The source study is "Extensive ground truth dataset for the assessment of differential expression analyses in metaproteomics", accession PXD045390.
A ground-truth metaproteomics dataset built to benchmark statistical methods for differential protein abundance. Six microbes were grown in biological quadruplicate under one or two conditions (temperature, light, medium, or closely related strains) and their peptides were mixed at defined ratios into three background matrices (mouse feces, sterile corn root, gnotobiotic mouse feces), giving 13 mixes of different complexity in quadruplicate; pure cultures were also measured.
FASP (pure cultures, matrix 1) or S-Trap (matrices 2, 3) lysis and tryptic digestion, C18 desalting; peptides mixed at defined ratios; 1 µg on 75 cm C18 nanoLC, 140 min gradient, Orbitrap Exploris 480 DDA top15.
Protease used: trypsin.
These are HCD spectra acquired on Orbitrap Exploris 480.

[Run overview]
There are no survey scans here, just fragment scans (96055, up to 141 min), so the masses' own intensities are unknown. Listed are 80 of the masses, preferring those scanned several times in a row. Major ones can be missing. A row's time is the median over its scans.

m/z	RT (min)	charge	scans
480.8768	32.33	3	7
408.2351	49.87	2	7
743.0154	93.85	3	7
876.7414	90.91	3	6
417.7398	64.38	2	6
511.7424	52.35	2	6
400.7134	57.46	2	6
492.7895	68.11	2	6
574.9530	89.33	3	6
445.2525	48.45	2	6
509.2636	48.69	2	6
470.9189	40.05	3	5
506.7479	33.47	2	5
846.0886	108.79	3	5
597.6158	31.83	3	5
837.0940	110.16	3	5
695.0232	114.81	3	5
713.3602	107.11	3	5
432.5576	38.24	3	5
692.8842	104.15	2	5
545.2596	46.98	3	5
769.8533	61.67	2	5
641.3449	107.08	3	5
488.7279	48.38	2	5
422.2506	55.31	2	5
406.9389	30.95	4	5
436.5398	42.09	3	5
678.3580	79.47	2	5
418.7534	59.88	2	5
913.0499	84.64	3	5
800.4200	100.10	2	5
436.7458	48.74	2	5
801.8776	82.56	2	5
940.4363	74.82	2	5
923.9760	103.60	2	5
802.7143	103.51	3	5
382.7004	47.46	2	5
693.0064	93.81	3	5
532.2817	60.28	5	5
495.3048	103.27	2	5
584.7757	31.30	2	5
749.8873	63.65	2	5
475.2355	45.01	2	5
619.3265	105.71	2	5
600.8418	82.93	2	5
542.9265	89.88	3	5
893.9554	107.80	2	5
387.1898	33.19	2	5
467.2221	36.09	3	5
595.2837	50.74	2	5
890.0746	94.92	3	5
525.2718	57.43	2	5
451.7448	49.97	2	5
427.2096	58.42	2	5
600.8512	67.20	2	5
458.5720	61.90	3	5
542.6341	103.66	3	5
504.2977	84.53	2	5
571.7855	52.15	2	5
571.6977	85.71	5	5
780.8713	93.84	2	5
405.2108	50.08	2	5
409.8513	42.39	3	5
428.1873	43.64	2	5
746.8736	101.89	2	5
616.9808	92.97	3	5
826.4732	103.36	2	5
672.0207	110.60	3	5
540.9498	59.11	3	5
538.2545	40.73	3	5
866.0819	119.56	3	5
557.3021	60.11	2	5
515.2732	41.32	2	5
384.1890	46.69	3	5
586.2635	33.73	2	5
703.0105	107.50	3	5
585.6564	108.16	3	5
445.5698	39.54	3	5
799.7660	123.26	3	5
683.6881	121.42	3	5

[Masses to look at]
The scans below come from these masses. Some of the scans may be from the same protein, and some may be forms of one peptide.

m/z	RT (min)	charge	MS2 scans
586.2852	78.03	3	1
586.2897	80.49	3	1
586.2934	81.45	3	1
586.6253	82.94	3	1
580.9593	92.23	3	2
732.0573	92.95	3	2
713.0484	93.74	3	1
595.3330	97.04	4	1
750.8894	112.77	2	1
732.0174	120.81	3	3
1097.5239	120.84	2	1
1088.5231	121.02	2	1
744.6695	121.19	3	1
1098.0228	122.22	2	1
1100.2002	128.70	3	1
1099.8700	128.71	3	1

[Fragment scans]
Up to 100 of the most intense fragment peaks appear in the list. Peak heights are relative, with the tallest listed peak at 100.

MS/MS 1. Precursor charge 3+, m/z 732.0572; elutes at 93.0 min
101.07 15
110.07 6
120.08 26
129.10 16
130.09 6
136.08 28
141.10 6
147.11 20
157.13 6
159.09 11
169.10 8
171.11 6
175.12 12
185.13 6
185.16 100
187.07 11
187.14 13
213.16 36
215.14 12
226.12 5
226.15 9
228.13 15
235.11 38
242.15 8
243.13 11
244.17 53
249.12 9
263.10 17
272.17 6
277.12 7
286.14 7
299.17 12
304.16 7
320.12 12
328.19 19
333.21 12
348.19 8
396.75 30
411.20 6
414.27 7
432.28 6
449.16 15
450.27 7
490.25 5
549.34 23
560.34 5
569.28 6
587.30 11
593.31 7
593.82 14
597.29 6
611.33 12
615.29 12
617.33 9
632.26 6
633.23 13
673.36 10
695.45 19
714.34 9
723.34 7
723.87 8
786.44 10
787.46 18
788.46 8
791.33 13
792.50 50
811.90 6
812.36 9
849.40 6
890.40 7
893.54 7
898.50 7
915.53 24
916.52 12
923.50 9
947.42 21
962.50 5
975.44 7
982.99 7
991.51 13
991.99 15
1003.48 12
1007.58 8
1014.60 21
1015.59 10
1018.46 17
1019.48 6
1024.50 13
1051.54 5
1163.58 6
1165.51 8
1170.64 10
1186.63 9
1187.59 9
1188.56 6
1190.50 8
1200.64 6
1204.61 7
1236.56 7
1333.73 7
Sequence: LVDFSNK[Carbamidomethyl]YYNTPPAIAVPK [0.70] / something else [0.30]
Ion assignments:
m/z 185.16: a2
m/z 244.17: y2
m/z 792.50: y8
m/z 213.16: b2
m/z 396.75: y8 2+
m/z 136.08: Imm-Y
m/z 120.08: Imm-F
m/z 549.34: int(PPAIAV)
m/z 147.11: y1
m/z 328.19: b3
m/z 695.45: y7
m/z 129.10: y1-H2O
m/z 991.51: y17 2+
m/z 1024.50: b8
m/z 1170.64: y11
m/z 1187.59: b9
m/z 226.15: y2-H2O
m/z 1007.58: y10
m/z 414.27: y4
m/z 893.54: y9
m/z 982.99: y17-NH3 2+
m/z 450.27: int(PPAIA)
m/z 1333.73: y12
m/z 130.09: y1-NH3

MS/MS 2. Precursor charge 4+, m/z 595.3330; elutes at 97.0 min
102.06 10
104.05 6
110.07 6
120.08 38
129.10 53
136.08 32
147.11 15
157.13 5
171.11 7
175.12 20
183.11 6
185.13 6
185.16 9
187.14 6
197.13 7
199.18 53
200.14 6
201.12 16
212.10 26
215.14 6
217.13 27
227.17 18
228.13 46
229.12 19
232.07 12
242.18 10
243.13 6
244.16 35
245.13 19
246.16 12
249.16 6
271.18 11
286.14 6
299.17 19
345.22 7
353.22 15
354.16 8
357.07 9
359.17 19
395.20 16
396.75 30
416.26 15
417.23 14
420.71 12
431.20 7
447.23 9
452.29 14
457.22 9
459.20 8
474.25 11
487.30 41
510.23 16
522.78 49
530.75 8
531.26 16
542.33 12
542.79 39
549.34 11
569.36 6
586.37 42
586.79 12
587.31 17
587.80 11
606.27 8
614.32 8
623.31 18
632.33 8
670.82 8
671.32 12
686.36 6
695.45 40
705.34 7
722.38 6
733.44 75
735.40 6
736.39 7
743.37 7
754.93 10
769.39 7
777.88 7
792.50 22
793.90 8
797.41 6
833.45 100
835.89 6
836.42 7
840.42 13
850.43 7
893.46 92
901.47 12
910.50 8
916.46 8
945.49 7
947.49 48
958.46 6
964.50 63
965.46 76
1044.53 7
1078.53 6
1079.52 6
Sequence: LKLVDFSNKYYNTPPAIAVPK [0.90]
Ion assignments:
m/z 129.10: y1-H2O
m/z 695.45: y7
m/z 120.08: Imm-F
m/z 244.16: y2
m/z 136.08: Imm-Y
m/z 396.75: y8 2+
m/z 792.50: y8
m/z 147.11: y1
m/z 242.18: b2
m/z 793.90: b13 2+
m/z 569.36: b5
m/z 686.36: b11 2+
Probably mixed in: FPNPLLDGYR, charge 2, m/z 596.31; its peaks: y1 175.12, b2 245.13, b3 359.17, y3 395.20, y4 510.23, y5 623.31, y6 736.39, y7 833.45, y8 947.49

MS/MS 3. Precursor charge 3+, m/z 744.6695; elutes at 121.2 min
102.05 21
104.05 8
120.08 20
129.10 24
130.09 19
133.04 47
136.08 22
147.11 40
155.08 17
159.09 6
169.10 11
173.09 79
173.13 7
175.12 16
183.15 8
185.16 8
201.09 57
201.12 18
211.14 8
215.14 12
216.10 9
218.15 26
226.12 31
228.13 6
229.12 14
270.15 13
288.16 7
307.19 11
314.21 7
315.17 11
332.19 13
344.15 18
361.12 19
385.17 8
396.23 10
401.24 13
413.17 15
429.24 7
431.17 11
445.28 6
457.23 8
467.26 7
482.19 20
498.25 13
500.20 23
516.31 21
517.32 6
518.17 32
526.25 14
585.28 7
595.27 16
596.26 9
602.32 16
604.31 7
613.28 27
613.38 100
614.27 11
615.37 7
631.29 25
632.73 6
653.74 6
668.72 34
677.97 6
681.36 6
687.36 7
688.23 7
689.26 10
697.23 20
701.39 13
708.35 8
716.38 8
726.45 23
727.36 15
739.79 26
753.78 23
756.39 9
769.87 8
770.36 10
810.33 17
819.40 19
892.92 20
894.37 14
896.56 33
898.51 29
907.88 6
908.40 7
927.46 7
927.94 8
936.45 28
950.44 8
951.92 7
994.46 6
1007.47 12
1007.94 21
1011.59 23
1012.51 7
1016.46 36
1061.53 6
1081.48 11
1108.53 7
Sequence: AEC[Carbamidomethyl]SFVSTDWDGIIPALNAK and a calcium ion in place of two protons (+37.947 Da), position not fixed by the fragments [0.90]
Ion assignments:
m/z 173.09: a2
m/z 201.09: b2
m/z 133.04: Imm-C(cam)
m/z 147.11: y1
m/z 1016.46: y18 2+
m/z 896.56: y9
m/z 936.45: y17 2+
m/z 218.15: y2
m/z 129.10: y1-H2O
m/z 1011.59: y10
m/z 726.45: y7
m/z 1007.94: y18-NH3 2+
m/z 102.05: Imm-E
m/z 516.31: y5
m/z 120.08: Imm-F
m/z 892.92: y16 2+
m/z 361.12: b3
m/z 130.09: y1-NH3
m/z 819.40: y15 2+
m/z 201.12: y2-NH3
m/z 332.19: y3
m/z 270.15: int(VST-H2O)
m/z 1007.47: y18-H2O 2+
m/z 315.17: y3-NH3
m/z 307.19: y6 2+
m/z 396.23: int(PALN)
m/z 770.36: y14 2+ isotope
m/z 769.87: y14 2+
m/z 927.94: y17-NH3 2+
m/z 927.46: y17-H2O 2+
m/z 288.16: int(VST)
m/z 467.26: int(PALNA)
m/z 445.28: y4
m/z 159.09: Imm-W

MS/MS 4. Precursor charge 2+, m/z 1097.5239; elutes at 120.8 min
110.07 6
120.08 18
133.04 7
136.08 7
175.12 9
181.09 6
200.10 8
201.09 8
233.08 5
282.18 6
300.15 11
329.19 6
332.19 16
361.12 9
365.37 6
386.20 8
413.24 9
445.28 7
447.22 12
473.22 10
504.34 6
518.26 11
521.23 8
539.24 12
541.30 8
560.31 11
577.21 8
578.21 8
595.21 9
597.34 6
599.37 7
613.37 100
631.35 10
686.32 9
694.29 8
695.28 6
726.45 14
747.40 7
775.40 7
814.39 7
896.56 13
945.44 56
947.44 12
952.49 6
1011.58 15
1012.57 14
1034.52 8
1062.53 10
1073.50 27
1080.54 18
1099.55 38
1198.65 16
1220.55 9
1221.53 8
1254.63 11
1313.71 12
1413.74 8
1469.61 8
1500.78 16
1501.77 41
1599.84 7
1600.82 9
Against scan 3, this peptide measures about 37.95 Da lighter. Recurring here: scan 3's b2, b3, y3, y4, y7, y9 and y10.
Sequence: AEC[Carbamidomethyl]SFVSTDWDGIIPALNAK [0.99]
Ion assignments:
m/z 613.37: y6
m/z 120.08: Imm-F
m/z 1500.78: y14
m/z 332.19: y3
m/z 1011.58: y10
m/z 726.45: y7
m/z 896.56: y9
m/z 595.21: b5
m/z 361.12: b3
m/z 201.09: b2
m/z 694.29: b6
m/z 577.21: b5-H2O
m/z 1413.74: y13
m/z 445.28: y4
m/z 133.04: Imm-C(cam)
m/z 1599.84: y15

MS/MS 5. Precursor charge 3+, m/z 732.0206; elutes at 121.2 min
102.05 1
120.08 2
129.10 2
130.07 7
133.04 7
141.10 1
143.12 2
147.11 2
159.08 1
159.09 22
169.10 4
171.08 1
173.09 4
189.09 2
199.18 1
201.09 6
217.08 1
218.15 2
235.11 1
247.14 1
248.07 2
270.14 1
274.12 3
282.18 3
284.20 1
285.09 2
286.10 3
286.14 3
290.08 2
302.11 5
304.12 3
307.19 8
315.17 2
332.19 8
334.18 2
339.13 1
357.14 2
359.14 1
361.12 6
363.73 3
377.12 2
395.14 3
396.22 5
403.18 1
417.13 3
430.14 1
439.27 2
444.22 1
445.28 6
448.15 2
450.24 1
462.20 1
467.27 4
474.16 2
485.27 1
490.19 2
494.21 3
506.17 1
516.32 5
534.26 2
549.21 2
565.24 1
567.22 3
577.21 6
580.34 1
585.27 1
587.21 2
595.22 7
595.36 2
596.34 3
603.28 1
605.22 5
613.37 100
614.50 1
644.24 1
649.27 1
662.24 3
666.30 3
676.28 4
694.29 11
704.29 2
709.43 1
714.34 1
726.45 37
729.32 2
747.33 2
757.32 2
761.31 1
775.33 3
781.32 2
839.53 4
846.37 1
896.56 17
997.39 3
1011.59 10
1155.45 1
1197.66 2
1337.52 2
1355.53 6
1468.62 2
The same neutral mass as scan 4, in a different charge state and at about the same time. Recurring here: scan 4's b5, b6, y3, y4, y6, y7, y9 and y10.
Sequence: AEC[Carbamidomethyl]SFVSTDWDGIIPALNAK [0.99]
Ion assignments:
m/z 613.37: y6
m/z 726.45: y7
m/z 159.09: Imm-W
m/z 896.56: y9
m/z 694.29: b6
m/z 1011.59: y10
m/z 332.19: y3
m/z 307.19: y6 2+
m/z 595.22: b5
m/z 133.04: Imm-C(cam)
m/z 361.12: b3
m/z 1355.53: b12
m/z 577.21: b5-H2O
m/z 445.28: y4
m/z 201.09: b2
m/z 302.11: int(DW)
m/z 396.22: int(PALN)
m/z 467.27: int(PALNA)
m/z 839.53: y8
m/z 676.28: b6-H2O
m/z 173.09: a2
m/z 169.10: int(PA)
m/z 997.39: b9
m/z 395.14: int(C[Carbamidomethyl]SF)
m/z 286.10: int(STD-H2O)
m/z 286.14: int(DGI)
m/z 596.34: y6-NH3
m/z 282.18: int(IPA)
m/z 304.12: int(STD)
m/z 363.73: y7 2+
m/z 274.12: int(DW-CO)
m/z 494.21: int(C[Carbamidomethyl]SFV)
m/z 377.12: int(C[Carbamidomethyl]SF-H2O)
m/z 781.32: b7
m/z 1337.52: b12-H2O
m/z 448.15: b4
m/z 147.11: y1
m/z 1197.66: y11
m/z 218.15: y2
m/z 129.10: y1-H2O
m/z 490.19: int(STDW)
m/z 189.09: int(ST)
m/z 334.18: int(SFV)
m/z 315.17: y3-NH3
m/z 248.07: int(C[Carbamidomethyl]S)
m/z 120.08: Imm-F
m/z 290.08: int(EC[Carbamidomethyl])
m/z 474.16: int(DWDG)
m/z 359.14: int(WDG)
m/z 235.11: int(SF)
m/z 284.20: int(GII)
m/z 141.10: int(PA-CO)
m/z 430.14: b4-H2O
m/z 102.05: Imm-E
m/z 171.08: int(ST-H2O)
m/z 217.08: int(TD)
m/z 247.14: int(FV)
m/z 709.43: y7-NH3
m/z 403.18: int(VSTD)

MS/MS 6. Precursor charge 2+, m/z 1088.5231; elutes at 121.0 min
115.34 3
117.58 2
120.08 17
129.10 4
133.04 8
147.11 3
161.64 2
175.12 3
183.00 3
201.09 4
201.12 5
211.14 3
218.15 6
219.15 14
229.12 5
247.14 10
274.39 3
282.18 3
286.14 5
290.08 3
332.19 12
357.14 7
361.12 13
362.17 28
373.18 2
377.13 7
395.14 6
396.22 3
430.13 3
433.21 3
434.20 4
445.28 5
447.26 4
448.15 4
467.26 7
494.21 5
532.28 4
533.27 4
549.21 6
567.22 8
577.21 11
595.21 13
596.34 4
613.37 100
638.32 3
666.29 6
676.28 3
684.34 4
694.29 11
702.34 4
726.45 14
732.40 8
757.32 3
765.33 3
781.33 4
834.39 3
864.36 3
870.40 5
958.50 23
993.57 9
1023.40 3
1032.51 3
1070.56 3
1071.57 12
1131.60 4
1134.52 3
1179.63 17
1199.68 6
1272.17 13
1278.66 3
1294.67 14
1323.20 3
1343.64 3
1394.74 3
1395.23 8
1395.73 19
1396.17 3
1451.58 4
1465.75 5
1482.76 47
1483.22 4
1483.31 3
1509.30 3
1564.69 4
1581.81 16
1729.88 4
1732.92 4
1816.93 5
Against scan 4, the neutral mass is about 18.00 Da lighter. Shared peaks include scan 4's b2, b3, b5, b6, y3, y4, y6 and y7. Shifted by that mass: that scan's y10 to 993.57, y13 to 1395.73, y14 to 1482.76, y15 to 1581.81.
Sequence: AEC[Carbamidomethyl]SFVSTDWD[Dehydrated]GIIPALNAK [0.85] / something else [0.15]
Ion assignments:
m/z 613.37: y6
m/z 1482.76: y14
m/z 1395.73: y13
m/z 120.08: Imm-F
m/z 1581.81: y15
m/z 219.15: int(FV-CO)
m/z 1294.67: y12
m/z 726.45: y7
m/z 361.12: b3
m/z 595.21: b5
m/z 332.19: y3
m/z 694.29: b6
m/z 577.21: b5-H2O
m/z 247.14: int(FV)
m/z 993.57: y10
m/z 133.04: Imm-C(cam)
m/z 567.22: a5
m/z 467.26: int(PALNA)
m/z 377.13: int(C[Carbamidomethyl]SF-H2O)
m/z 395.14: int(C[Carbamidomethyl]SF)
m/z 666.29: a6
m/z 218.15: y2
m/z 201.12: y2-NH3
m/z 494.21: int(C[Carbamidomethyl]SFV)
m/z 445.28: y4
m/z 201.09: b2
m/z 781.33: b7
m/z 129.10: y1-H2O
m/z 448.15: b4
m/z 596.34: y6-NH3
m/z 676.28: b6-H2O
m/z 290.08: int(EC[Carbamidomethyl])
m/z 147.11: y1
m/z 396.22: int(PALN)
m/z 430.13: b4-H2O
m/z 864.36: b8-H2O
m/z 211.14: int(IP)
m/z 282.18: int(IPA)

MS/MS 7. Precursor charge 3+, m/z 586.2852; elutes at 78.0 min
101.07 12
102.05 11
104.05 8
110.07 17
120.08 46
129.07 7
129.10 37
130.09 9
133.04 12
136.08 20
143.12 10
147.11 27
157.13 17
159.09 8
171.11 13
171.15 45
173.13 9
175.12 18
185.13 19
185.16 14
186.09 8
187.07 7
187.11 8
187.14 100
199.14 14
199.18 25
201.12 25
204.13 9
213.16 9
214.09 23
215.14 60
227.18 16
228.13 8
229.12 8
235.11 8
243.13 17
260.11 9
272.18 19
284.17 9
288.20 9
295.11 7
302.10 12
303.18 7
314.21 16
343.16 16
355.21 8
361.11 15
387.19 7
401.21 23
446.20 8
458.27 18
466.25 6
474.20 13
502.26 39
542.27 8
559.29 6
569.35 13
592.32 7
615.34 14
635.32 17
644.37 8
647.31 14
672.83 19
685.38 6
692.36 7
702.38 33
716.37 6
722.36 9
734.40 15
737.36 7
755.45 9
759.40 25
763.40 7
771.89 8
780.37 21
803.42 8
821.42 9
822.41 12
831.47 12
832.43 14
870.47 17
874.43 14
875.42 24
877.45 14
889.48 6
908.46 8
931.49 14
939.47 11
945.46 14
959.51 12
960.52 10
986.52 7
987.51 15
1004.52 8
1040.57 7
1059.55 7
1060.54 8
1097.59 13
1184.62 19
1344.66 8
Sequence: KFDMIVSSM[Oxidation]SITPER [0.90]
Ion assignments:
m/z 120.08: Imm-F
m/z 502.26: y4
m/z 702.38: y6
m/z 401.21: y3
m/z 175.12: y1
m/z 635.32: b5
m/z 734.40: b6
m/z 615.34: y5
m/z 102.05: Imm-E
m/z 821.42: b7
m/z 104.05: Imm-M
m/z 908.46: b8
m/z 803.42: b7-H2O
m/z 716.37: b6-H2O
Probably mixed in: TIVVC[Carbamidomethyl]SGGLDSVTLAHK, charge 3, m/z 586.31; its peaks: y1 147.11, b2 215.14, b3 314.21, y3 355.21, y8 870.47, y10 1040.57, y11 1097.59, y12 1184.62, y13 1344.66

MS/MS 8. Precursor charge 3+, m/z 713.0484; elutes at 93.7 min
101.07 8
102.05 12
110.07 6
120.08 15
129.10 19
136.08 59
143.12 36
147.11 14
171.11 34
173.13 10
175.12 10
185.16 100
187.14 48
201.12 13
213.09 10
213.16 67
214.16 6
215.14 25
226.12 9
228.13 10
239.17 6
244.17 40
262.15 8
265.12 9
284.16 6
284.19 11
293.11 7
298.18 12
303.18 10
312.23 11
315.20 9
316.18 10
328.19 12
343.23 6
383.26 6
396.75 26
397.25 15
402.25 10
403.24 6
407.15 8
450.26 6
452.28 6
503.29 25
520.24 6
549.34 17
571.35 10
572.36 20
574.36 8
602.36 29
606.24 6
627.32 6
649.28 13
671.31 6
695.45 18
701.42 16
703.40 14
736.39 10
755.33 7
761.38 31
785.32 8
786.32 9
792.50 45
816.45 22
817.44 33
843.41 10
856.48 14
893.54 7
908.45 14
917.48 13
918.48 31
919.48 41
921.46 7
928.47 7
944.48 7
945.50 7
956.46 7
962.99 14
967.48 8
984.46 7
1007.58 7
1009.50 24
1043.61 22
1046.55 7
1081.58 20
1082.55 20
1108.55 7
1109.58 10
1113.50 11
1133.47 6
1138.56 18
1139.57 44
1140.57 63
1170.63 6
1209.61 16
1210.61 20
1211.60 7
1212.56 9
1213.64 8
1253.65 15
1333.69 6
Against scan 2, the neutral mass is about 241.18 Da lighter. Shared peaks include that scan's y1, y2, y7, y8 and y8 2+. Moved by the same mass: that scan's b5 to 328.19 (b3 here).
Sequence: LVDFSNKYYNTPPAIAVPK [0.98]
Ion assignments:
m/z 185.16: a2
m/z 213.16: b2
m/z 136.08: Imm-Y
m/z 792.50: y8
m/z 244.17: y2
m/z 761.38: b13-H2O 2+
m/z 396.75: y8 2+
m/z 129.10: y1-H2O
m/z 695.45: y7
m/z 549.34: int(PPAIAV)
m/z 120.08: Imm-F
m/z 397.25: y4-NH3
m/z 147.11: y1
m/z 962.99: y17 2+
m/z 328.19: b3
m/z 284.19: int(IAV)
m/z 967.48: b8
m/z 893.54: y9
m/z 1007.58: y10
m/z 1333.69: y12
Probably mixed in: YENLEPDVETQDVVTVAGR, charge 3, m/z 712.01; its peaks: y1 175.12, b2 293.11, y3 303.18, y4 402.25, y5 503.29, y6 602.36, b5 649.28

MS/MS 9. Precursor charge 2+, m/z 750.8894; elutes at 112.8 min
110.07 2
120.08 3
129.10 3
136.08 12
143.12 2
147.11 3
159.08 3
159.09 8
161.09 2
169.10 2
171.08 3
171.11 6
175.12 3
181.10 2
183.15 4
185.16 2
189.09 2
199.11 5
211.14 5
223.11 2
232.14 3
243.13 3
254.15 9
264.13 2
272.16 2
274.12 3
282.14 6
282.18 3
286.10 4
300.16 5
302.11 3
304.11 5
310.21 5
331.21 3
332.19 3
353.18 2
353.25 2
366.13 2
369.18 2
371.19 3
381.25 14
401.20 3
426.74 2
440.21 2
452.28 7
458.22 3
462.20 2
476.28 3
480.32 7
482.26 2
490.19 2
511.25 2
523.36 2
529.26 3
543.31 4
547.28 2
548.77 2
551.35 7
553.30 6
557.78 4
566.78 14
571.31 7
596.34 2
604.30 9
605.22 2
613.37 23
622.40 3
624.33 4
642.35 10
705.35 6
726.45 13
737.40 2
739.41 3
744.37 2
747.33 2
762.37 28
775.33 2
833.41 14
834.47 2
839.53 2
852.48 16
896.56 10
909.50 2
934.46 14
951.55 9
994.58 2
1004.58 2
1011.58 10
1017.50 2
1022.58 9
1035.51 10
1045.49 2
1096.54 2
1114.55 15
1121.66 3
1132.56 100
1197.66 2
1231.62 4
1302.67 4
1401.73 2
Compared with scan 4, this peptide measures about 693.27 Da lighter. Recurring here: that scan's y3, y6, y7, y9 and y10.
Sequence: STDWDGIIPALNAK [0.99]
Ion assignments:
m/z 613.37: y6
m/z 726.45: y7
m/z 896.56: y9
m/z 1011.58: y10
m/z 159.09: Imm-W
m/z 304.11: b3
m/z 286.10: b3-H2O
m/z 147.11: y1
m/z 171.08: b2-H2O
m/z 332.19: y3
m/z 129.10: y1-H2O
m/z 462.20: a4
m/z 775.33: b7
m/z 189.09: b2
m/z 605.22: b5
m/z 839.53: y8
m/z 161.09: a2
m/z 596.34: y6-NH3
m/z 747.33: a7
m/z 490.19: b4
m/z 1197.66: y11

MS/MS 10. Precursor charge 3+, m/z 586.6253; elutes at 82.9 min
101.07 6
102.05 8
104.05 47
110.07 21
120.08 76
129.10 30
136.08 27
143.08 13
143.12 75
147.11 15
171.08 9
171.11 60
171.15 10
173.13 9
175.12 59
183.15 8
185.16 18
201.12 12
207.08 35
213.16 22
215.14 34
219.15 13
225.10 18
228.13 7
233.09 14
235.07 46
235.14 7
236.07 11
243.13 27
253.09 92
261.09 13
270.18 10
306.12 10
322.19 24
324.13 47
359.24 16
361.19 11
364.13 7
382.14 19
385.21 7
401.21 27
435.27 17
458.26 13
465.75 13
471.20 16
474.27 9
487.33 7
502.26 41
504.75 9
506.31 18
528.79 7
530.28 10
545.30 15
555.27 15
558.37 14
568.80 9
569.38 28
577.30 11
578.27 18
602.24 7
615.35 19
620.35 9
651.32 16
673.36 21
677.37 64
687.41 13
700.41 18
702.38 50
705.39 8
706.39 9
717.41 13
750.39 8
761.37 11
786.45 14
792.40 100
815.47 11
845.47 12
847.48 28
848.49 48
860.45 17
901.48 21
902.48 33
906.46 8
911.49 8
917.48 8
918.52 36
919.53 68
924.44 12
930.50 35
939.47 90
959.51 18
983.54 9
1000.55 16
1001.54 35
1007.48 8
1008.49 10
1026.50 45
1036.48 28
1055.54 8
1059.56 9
Sequence: KFDM[Oxidation]IVSSMSITPER selected as M+1 [0.95]
Ion assignments:
m/z 120.08: Imm-F
m/z 175.12: y1
m/z 702.38: y6
m/z 104.05: Imm-M
m/z 502.26: y4
m/z 401.21: y3
m/z 615.35: y5
m/z 860.45: b8-CH4SO
m/z 651.32: b5
m/z 924.44: b8
m/z 1008.49: y9 isotope
m/z 750.39: b6
m/z 1007.48: y9
m/z 102.05: Imm-E

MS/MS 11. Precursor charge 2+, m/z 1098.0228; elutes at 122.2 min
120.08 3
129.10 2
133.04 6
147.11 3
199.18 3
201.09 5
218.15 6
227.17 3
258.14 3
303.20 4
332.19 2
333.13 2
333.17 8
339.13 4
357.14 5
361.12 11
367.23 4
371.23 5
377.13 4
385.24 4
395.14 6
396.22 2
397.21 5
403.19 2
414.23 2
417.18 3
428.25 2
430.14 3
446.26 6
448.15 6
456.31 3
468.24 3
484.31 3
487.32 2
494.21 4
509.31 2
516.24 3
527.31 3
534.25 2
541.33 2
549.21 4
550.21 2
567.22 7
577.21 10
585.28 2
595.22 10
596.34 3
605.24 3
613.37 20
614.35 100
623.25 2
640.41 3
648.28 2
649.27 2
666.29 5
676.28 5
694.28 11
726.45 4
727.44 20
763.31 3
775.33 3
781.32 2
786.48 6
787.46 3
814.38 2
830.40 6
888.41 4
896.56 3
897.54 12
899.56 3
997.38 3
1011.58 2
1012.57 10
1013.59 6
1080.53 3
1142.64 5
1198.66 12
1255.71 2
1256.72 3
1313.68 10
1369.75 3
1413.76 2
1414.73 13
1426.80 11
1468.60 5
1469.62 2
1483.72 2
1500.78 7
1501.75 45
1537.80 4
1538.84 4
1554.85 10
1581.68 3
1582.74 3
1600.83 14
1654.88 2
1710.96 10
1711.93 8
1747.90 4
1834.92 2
Relative to scan 5, this peptide measures about 0.99 Da heavier. Recurring here: that scan's b3, b4, b5, b6, b7, b9, y1 and y2. Moved by the same mass: scan 5's y4 to 446.26, y6 to 614.35, y7 to 727.44, y9 to 897.54, y10 to 1012.57.
Sequence: AEC[Carbamidomethyl]SFVSTDWDGIIPALN[Deamidated]AK [0.98]
Ion assignments:
m/z 614.35: y6
m/z 1501.75: y14
m/z 727.44: y7
m/z 1600.83: y15
m/z 1414.73: y13
m/z 897.54: y9
m/z 1198.66: y11
m/z 694.28: b6
m/z 361.12: b3
m/z 577.21: b5-H2O
m/z 1313.68: y12
m/z 595.22: b5
m/z 1012.57: y10
m/z 333.17: y3
m/z 133.04: Imm-C(cam)
m/z 446.26: y4
m/z 218.15: y2
m/z 395.14: int(C[Carbamidomethyl]SF)
m/z 448.15: b4
m/z 1468.60: b13
m/z 666.29: a6
m/z 397.21: int(PALN[Deamidated])
m/z 676.28: b6-H2O
m/z 201.09: b2
m/z 1747.90: y16
m/z 494.21: int(C[Carbamidomethyl]SFV)
m/z 377.13: int(C[Carbamidomethyl]SF-H2O)
m/z 430.14: b4-H2O
m/z 227.17: int(II)
m/z 1581.68: b14
m/z 763.31: b7-H2O
m/z 147.11: y1
m/z 199.18: int(II-CO)
m/z 997.38: b9
m/z 120.08: Imm-F
m/z 428.25: y4-H2O
m/z 1834.92: y17
m/z 129.10: y1-H2O
m/z 1483.72: y14-H2O
m/z 333.13: a3
m/z 781.32: b7

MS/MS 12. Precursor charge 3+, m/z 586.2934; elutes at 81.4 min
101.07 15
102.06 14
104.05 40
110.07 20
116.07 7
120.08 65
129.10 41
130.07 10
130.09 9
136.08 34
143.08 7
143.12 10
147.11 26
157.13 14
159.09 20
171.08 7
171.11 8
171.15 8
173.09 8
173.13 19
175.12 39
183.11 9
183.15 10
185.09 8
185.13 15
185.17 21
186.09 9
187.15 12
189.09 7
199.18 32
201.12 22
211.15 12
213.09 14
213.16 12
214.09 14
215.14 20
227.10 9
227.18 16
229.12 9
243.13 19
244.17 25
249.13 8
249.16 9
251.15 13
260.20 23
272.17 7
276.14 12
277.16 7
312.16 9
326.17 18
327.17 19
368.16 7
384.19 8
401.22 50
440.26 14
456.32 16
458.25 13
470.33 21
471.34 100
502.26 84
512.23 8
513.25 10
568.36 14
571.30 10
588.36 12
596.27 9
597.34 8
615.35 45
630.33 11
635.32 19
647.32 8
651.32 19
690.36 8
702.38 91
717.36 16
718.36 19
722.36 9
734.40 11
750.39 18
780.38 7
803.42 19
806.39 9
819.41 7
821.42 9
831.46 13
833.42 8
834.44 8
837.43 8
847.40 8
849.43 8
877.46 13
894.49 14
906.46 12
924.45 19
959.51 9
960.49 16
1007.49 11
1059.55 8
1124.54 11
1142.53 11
Same precursor as scan 7, but 3 min later. A modification may sit on another residue here, which would move the fragments between the two sites. Shared peaks include scan 7's y1, y3, y4, y5 and y6.
Sequence: KFDM[Oxidation]IVSSMSITPER [0.99]
Ion assignments:
m/z 702.38: y6
m/z 502.26: y4
m/z 120.08: Imm-F
m/z 401.22: y3
m/z 615.35: y5
m/z 104.05: Imm-M
m/z 175.12: y1
m/z 651.32: b5
m/z 718.36: b13-H2O 2+
m/z 924.45: b8
m/z 750.39: b6
m/z 102.06: Imm-E
m/z 1007.49: y9
m/z 1142.53: b10
m/z 384.19: y3-NH3
m/z 833.42: y7
m/z 597.34: y5-H2O
m/z 837.43: b7
m/z 819.41: b7-H2O

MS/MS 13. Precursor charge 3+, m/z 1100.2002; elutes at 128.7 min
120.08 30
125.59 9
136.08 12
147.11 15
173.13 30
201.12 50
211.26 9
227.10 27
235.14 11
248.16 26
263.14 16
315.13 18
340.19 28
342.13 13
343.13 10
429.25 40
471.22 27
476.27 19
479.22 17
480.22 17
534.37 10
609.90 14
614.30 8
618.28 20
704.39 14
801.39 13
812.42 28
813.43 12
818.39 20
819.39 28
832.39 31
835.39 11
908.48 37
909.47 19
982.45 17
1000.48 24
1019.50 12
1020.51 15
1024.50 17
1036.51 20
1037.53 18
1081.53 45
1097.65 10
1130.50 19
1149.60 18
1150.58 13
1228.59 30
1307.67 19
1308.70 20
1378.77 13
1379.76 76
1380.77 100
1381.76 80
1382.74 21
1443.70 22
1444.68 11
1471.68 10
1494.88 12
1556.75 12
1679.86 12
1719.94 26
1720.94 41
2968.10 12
Sequence: YVIGTDSTYPPFEFVDASGTIQGFDIDITK selected as M+2 [0.90]
Ion assignments:
m/z 908.48: y8
m/z 120.08: Imm-F
m/z 819.39: b8-H2O
m/z 471.22: int(PPFE)
m/z 248.16: y2
m/z 1000.48: b9
m/z 1307.67: y12
m/z 476.27: y4
m/z 1149.60: y10
m/z 982.45: b9-H2O
m/z 263.14: b2
m/z 147.11: y1
m/z 1020.51: y9-NH3 isotope
m/z 704.39: y6
m/z 1679.86: y16
m/z 1019.50: y9-NH3
m/z 136.08: Imm-Y
m/z 235.14: a2

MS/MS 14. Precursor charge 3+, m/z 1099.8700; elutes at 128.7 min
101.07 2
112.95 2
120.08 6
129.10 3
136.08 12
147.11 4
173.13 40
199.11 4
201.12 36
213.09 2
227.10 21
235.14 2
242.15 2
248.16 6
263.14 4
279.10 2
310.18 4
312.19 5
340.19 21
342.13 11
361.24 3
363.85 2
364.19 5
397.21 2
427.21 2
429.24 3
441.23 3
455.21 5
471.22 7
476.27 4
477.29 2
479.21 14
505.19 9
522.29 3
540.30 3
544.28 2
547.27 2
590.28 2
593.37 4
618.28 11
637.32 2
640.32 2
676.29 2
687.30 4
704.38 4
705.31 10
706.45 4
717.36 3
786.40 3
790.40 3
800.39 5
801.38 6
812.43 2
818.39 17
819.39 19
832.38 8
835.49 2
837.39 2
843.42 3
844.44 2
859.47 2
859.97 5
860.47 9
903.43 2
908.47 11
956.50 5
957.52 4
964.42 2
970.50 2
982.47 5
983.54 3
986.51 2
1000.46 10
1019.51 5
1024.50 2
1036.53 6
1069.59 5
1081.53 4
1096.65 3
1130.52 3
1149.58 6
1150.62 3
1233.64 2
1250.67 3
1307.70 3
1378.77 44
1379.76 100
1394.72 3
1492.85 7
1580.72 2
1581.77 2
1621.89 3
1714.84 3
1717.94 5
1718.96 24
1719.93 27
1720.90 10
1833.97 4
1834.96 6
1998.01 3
Sequence: YVIGTDSTYPPFEFVDASGTIQGFDIDITK selected as M+1 [0.90]
Ion assignments:
m/z 819.39: b8-H2O
m/z 136.08: Imm-Y
m/z 908.47: y8
m/z 1000.46: b9
m/z 1036.53: y9
m/z 120.08: Imm-F
m/z 248.16: y2
m/z 1019.51: y9-NH3
m/z 476.27: y4
m/z 263.14: b2
m/z 704.38: y6
m/z 147.11: y1
m/z 1307.70: y12
m/z 1250.67: y11
m/z 361.24: y3
m/z 1394.72: y13
m/z 129.10: y1-H2O
m/z 837.39: b8
m/z 235.14: a2
m/z 1233.64: y11-NH3
m/z 101.07: Imm-Q

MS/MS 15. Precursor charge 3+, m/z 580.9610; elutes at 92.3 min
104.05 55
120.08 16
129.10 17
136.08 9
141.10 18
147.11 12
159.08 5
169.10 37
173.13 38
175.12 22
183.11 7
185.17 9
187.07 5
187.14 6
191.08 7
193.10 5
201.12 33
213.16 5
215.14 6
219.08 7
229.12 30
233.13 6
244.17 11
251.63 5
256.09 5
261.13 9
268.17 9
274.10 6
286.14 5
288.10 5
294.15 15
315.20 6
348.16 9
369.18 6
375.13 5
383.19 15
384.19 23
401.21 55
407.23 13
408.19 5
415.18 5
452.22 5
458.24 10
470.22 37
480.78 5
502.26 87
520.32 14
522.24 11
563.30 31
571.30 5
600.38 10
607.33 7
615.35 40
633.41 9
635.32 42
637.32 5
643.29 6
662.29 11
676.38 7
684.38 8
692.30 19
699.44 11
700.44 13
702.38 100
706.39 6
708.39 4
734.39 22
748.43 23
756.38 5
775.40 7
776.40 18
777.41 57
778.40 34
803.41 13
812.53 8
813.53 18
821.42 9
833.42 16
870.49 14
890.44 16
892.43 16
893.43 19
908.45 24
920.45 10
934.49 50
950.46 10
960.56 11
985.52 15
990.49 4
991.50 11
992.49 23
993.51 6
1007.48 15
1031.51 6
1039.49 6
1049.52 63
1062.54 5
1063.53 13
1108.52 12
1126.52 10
Against scan 7, the neutral mass is about 15.97 Da lighter. Shared peaks include that scan's b6, b7, b8, y1, y3, y4, y5 and y6.
Sequence: KFDMIVSSMSITPER [0.99]
Ion assignments:
m/z 702.38: y6
m/z 502.26: y4
m/z 104.05: Imm-M
m/z 401.21: y3
m/z 635.32: b5
m/z 615.35: y5
m/z 908.45: b8
m/z 175.12: y1
m/z 734.39: b6
m/z 890.44: b8-H2O
m/z 120.08: Imm-F
m/z 833.42: y7
m/z 1007.48: y9
m/z 803.41: b7-H2O
m/z 1108.52: b10-H2O
m/z 522.24: b4
m/z 1126.52: b10
m/z 920.45: y8
m/z 821.42: b7
m/z 1039.49: b9
m/z 251.63: y4 2+
Probably mixed in: IDGEDLLIM[Oxidation]K, charge 2, m/z 581.81; its peaks: y1 147.11, b2 229.12, b3 286.14, y2 294.15, y3 407.23, b4 415.18, y4 520.32, b6 643.29, y6 748.43, b7 756.38, y8 934.49, y9 1049.52

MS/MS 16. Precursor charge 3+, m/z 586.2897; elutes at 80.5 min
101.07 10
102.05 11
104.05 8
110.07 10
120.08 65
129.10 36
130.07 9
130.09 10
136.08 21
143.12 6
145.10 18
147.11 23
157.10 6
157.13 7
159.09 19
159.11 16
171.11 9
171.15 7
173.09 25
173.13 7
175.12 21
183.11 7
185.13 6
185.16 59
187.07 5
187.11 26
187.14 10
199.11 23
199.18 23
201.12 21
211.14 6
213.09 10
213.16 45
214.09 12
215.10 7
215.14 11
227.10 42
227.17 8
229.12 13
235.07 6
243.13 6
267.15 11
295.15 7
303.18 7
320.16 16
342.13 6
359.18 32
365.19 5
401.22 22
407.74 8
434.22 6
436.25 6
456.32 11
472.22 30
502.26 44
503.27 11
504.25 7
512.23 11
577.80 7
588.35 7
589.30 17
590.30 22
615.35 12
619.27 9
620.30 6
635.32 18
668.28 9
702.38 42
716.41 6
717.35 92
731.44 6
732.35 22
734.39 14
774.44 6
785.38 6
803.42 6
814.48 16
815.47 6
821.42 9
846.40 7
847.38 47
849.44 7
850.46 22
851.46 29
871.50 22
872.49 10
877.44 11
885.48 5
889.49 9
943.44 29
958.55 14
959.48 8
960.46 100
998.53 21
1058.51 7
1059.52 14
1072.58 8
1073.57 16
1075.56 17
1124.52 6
The same precursor as scan 12. A modification may sit on another residue here, which would move the fragments between the two sites. Recurring here: that scan's y1, y3, y4, y5 and y6.
Sequence: KFDMIVSSM[Oxidation]SITPER [0.99]
Ion assignments:
m/z 120.08: Imm-F
m/z 502.26: y4
m/z 702.38: y6
m/z 401.22: y3
m/z 732.35: y13-H2O 2+
m/z 175.12: y1
m/z 635.32: b5
m/z 734.39: b6
m/z 615.35: y5
m/z 102.05: Imm-E
m/z 821.42: b7
m/z 959.48: y9-CH4SO
m/z 104.05: Imm-M
m/z 1124.52: b10-H2O
m/z 803.42: b7-H2O

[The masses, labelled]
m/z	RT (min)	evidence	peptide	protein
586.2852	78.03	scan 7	KFDMIVSSM[Oxidation]SITPER	Solute-binding component of ABC transporter (Q1MFN2)
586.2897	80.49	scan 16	KFDMIVSSM[Oxidation]SITPER	Solute-binding component of ABC transporter (Q1MFN2)
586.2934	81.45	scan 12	KFDM[Oxidation]IVSSMSITPER	Solute-binding component of ABC transporter (Q1MFN2)
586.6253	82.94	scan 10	KFDM[Oxidation]IVSSMSITPER selected as M+1	Solute-binding component of ABC transporter (Q1MFN2)
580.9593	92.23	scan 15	KFDMIVSSMSITPER	Solute-binding component of ABC transporter (Q1MFN2)
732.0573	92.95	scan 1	LVDFSNK[Carbamidomethyl]YYNTPPAIAVPK (uncertain)	Solute-binding component of ABC transporter (Q1MFN2), if the peptide is right
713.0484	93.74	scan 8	LVDFSNKYYNTPPAIAVPK	Solute-binding component of ABC transporter (Q1MFN2)
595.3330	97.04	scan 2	LKLVDFSNKYYNTPPAIAVPK	Solute-binding component of ABC transporter (Q1MFN2)
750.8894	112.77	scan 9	STDWDGIIPALNAK	Solute-binding component of ABC transporter (Q1MFN2)
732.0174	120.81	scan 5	AEC[Carbamidomethyl]SFVSTDWDGIIPALNAK	Solute-binding component of ABC transporter (Q1MFN2)
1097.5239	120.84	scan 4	AEC[Carbamidomethyl]SFVSTDWDGIIPALNAK	Solute-binding component of ABC transporter (Q1MFN2)
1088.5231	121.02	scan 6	AEC[Carbamidomethyl]SFVSTDWD[Dehydrated]GIIPALNAK	Solute-binding component of ABC transporter (Q1MFN2)
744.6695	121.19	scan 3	AEC[Carbamidomethyl]SFVSTDWDGIIPALNAK, carrying a calcium ion in place of two protons (+37.947 Da) at an undetermined site	Solute-binding component of ABC transporter (Q1MFN2)
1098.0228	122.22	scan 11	AEC[Carbamidomethyl]SFVSTDWDGIIPALN[Deamidated]AK	Solute-binding component of ABC transporter (Q1MFN2)
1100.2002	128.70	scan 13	YVIGTDSTYPPFEFVDASGTIQGFDIDITK selected as M+2	Solute-binding component of ABC transporter (Q1MFN2)
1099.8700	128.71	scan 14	YVIGTDSTYPPFEFVDASGTIQGFDIDITK selected as M+1	Solute-binding component of ABC transporter (Q1MFN2)

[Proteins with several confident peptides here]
- Scans 2, 3, 4, 5, 6, 7, 8, 9, 10, 11, 12, 13, 14, 15 and 16: 6 peptides of Solute-binding component of ABC transporter (RL2753, Q1MFN2, Rhizobium johnstonii). These scans cover residues 30-59 and 67-122 of its 257 residues. Scan 1 may belong here too.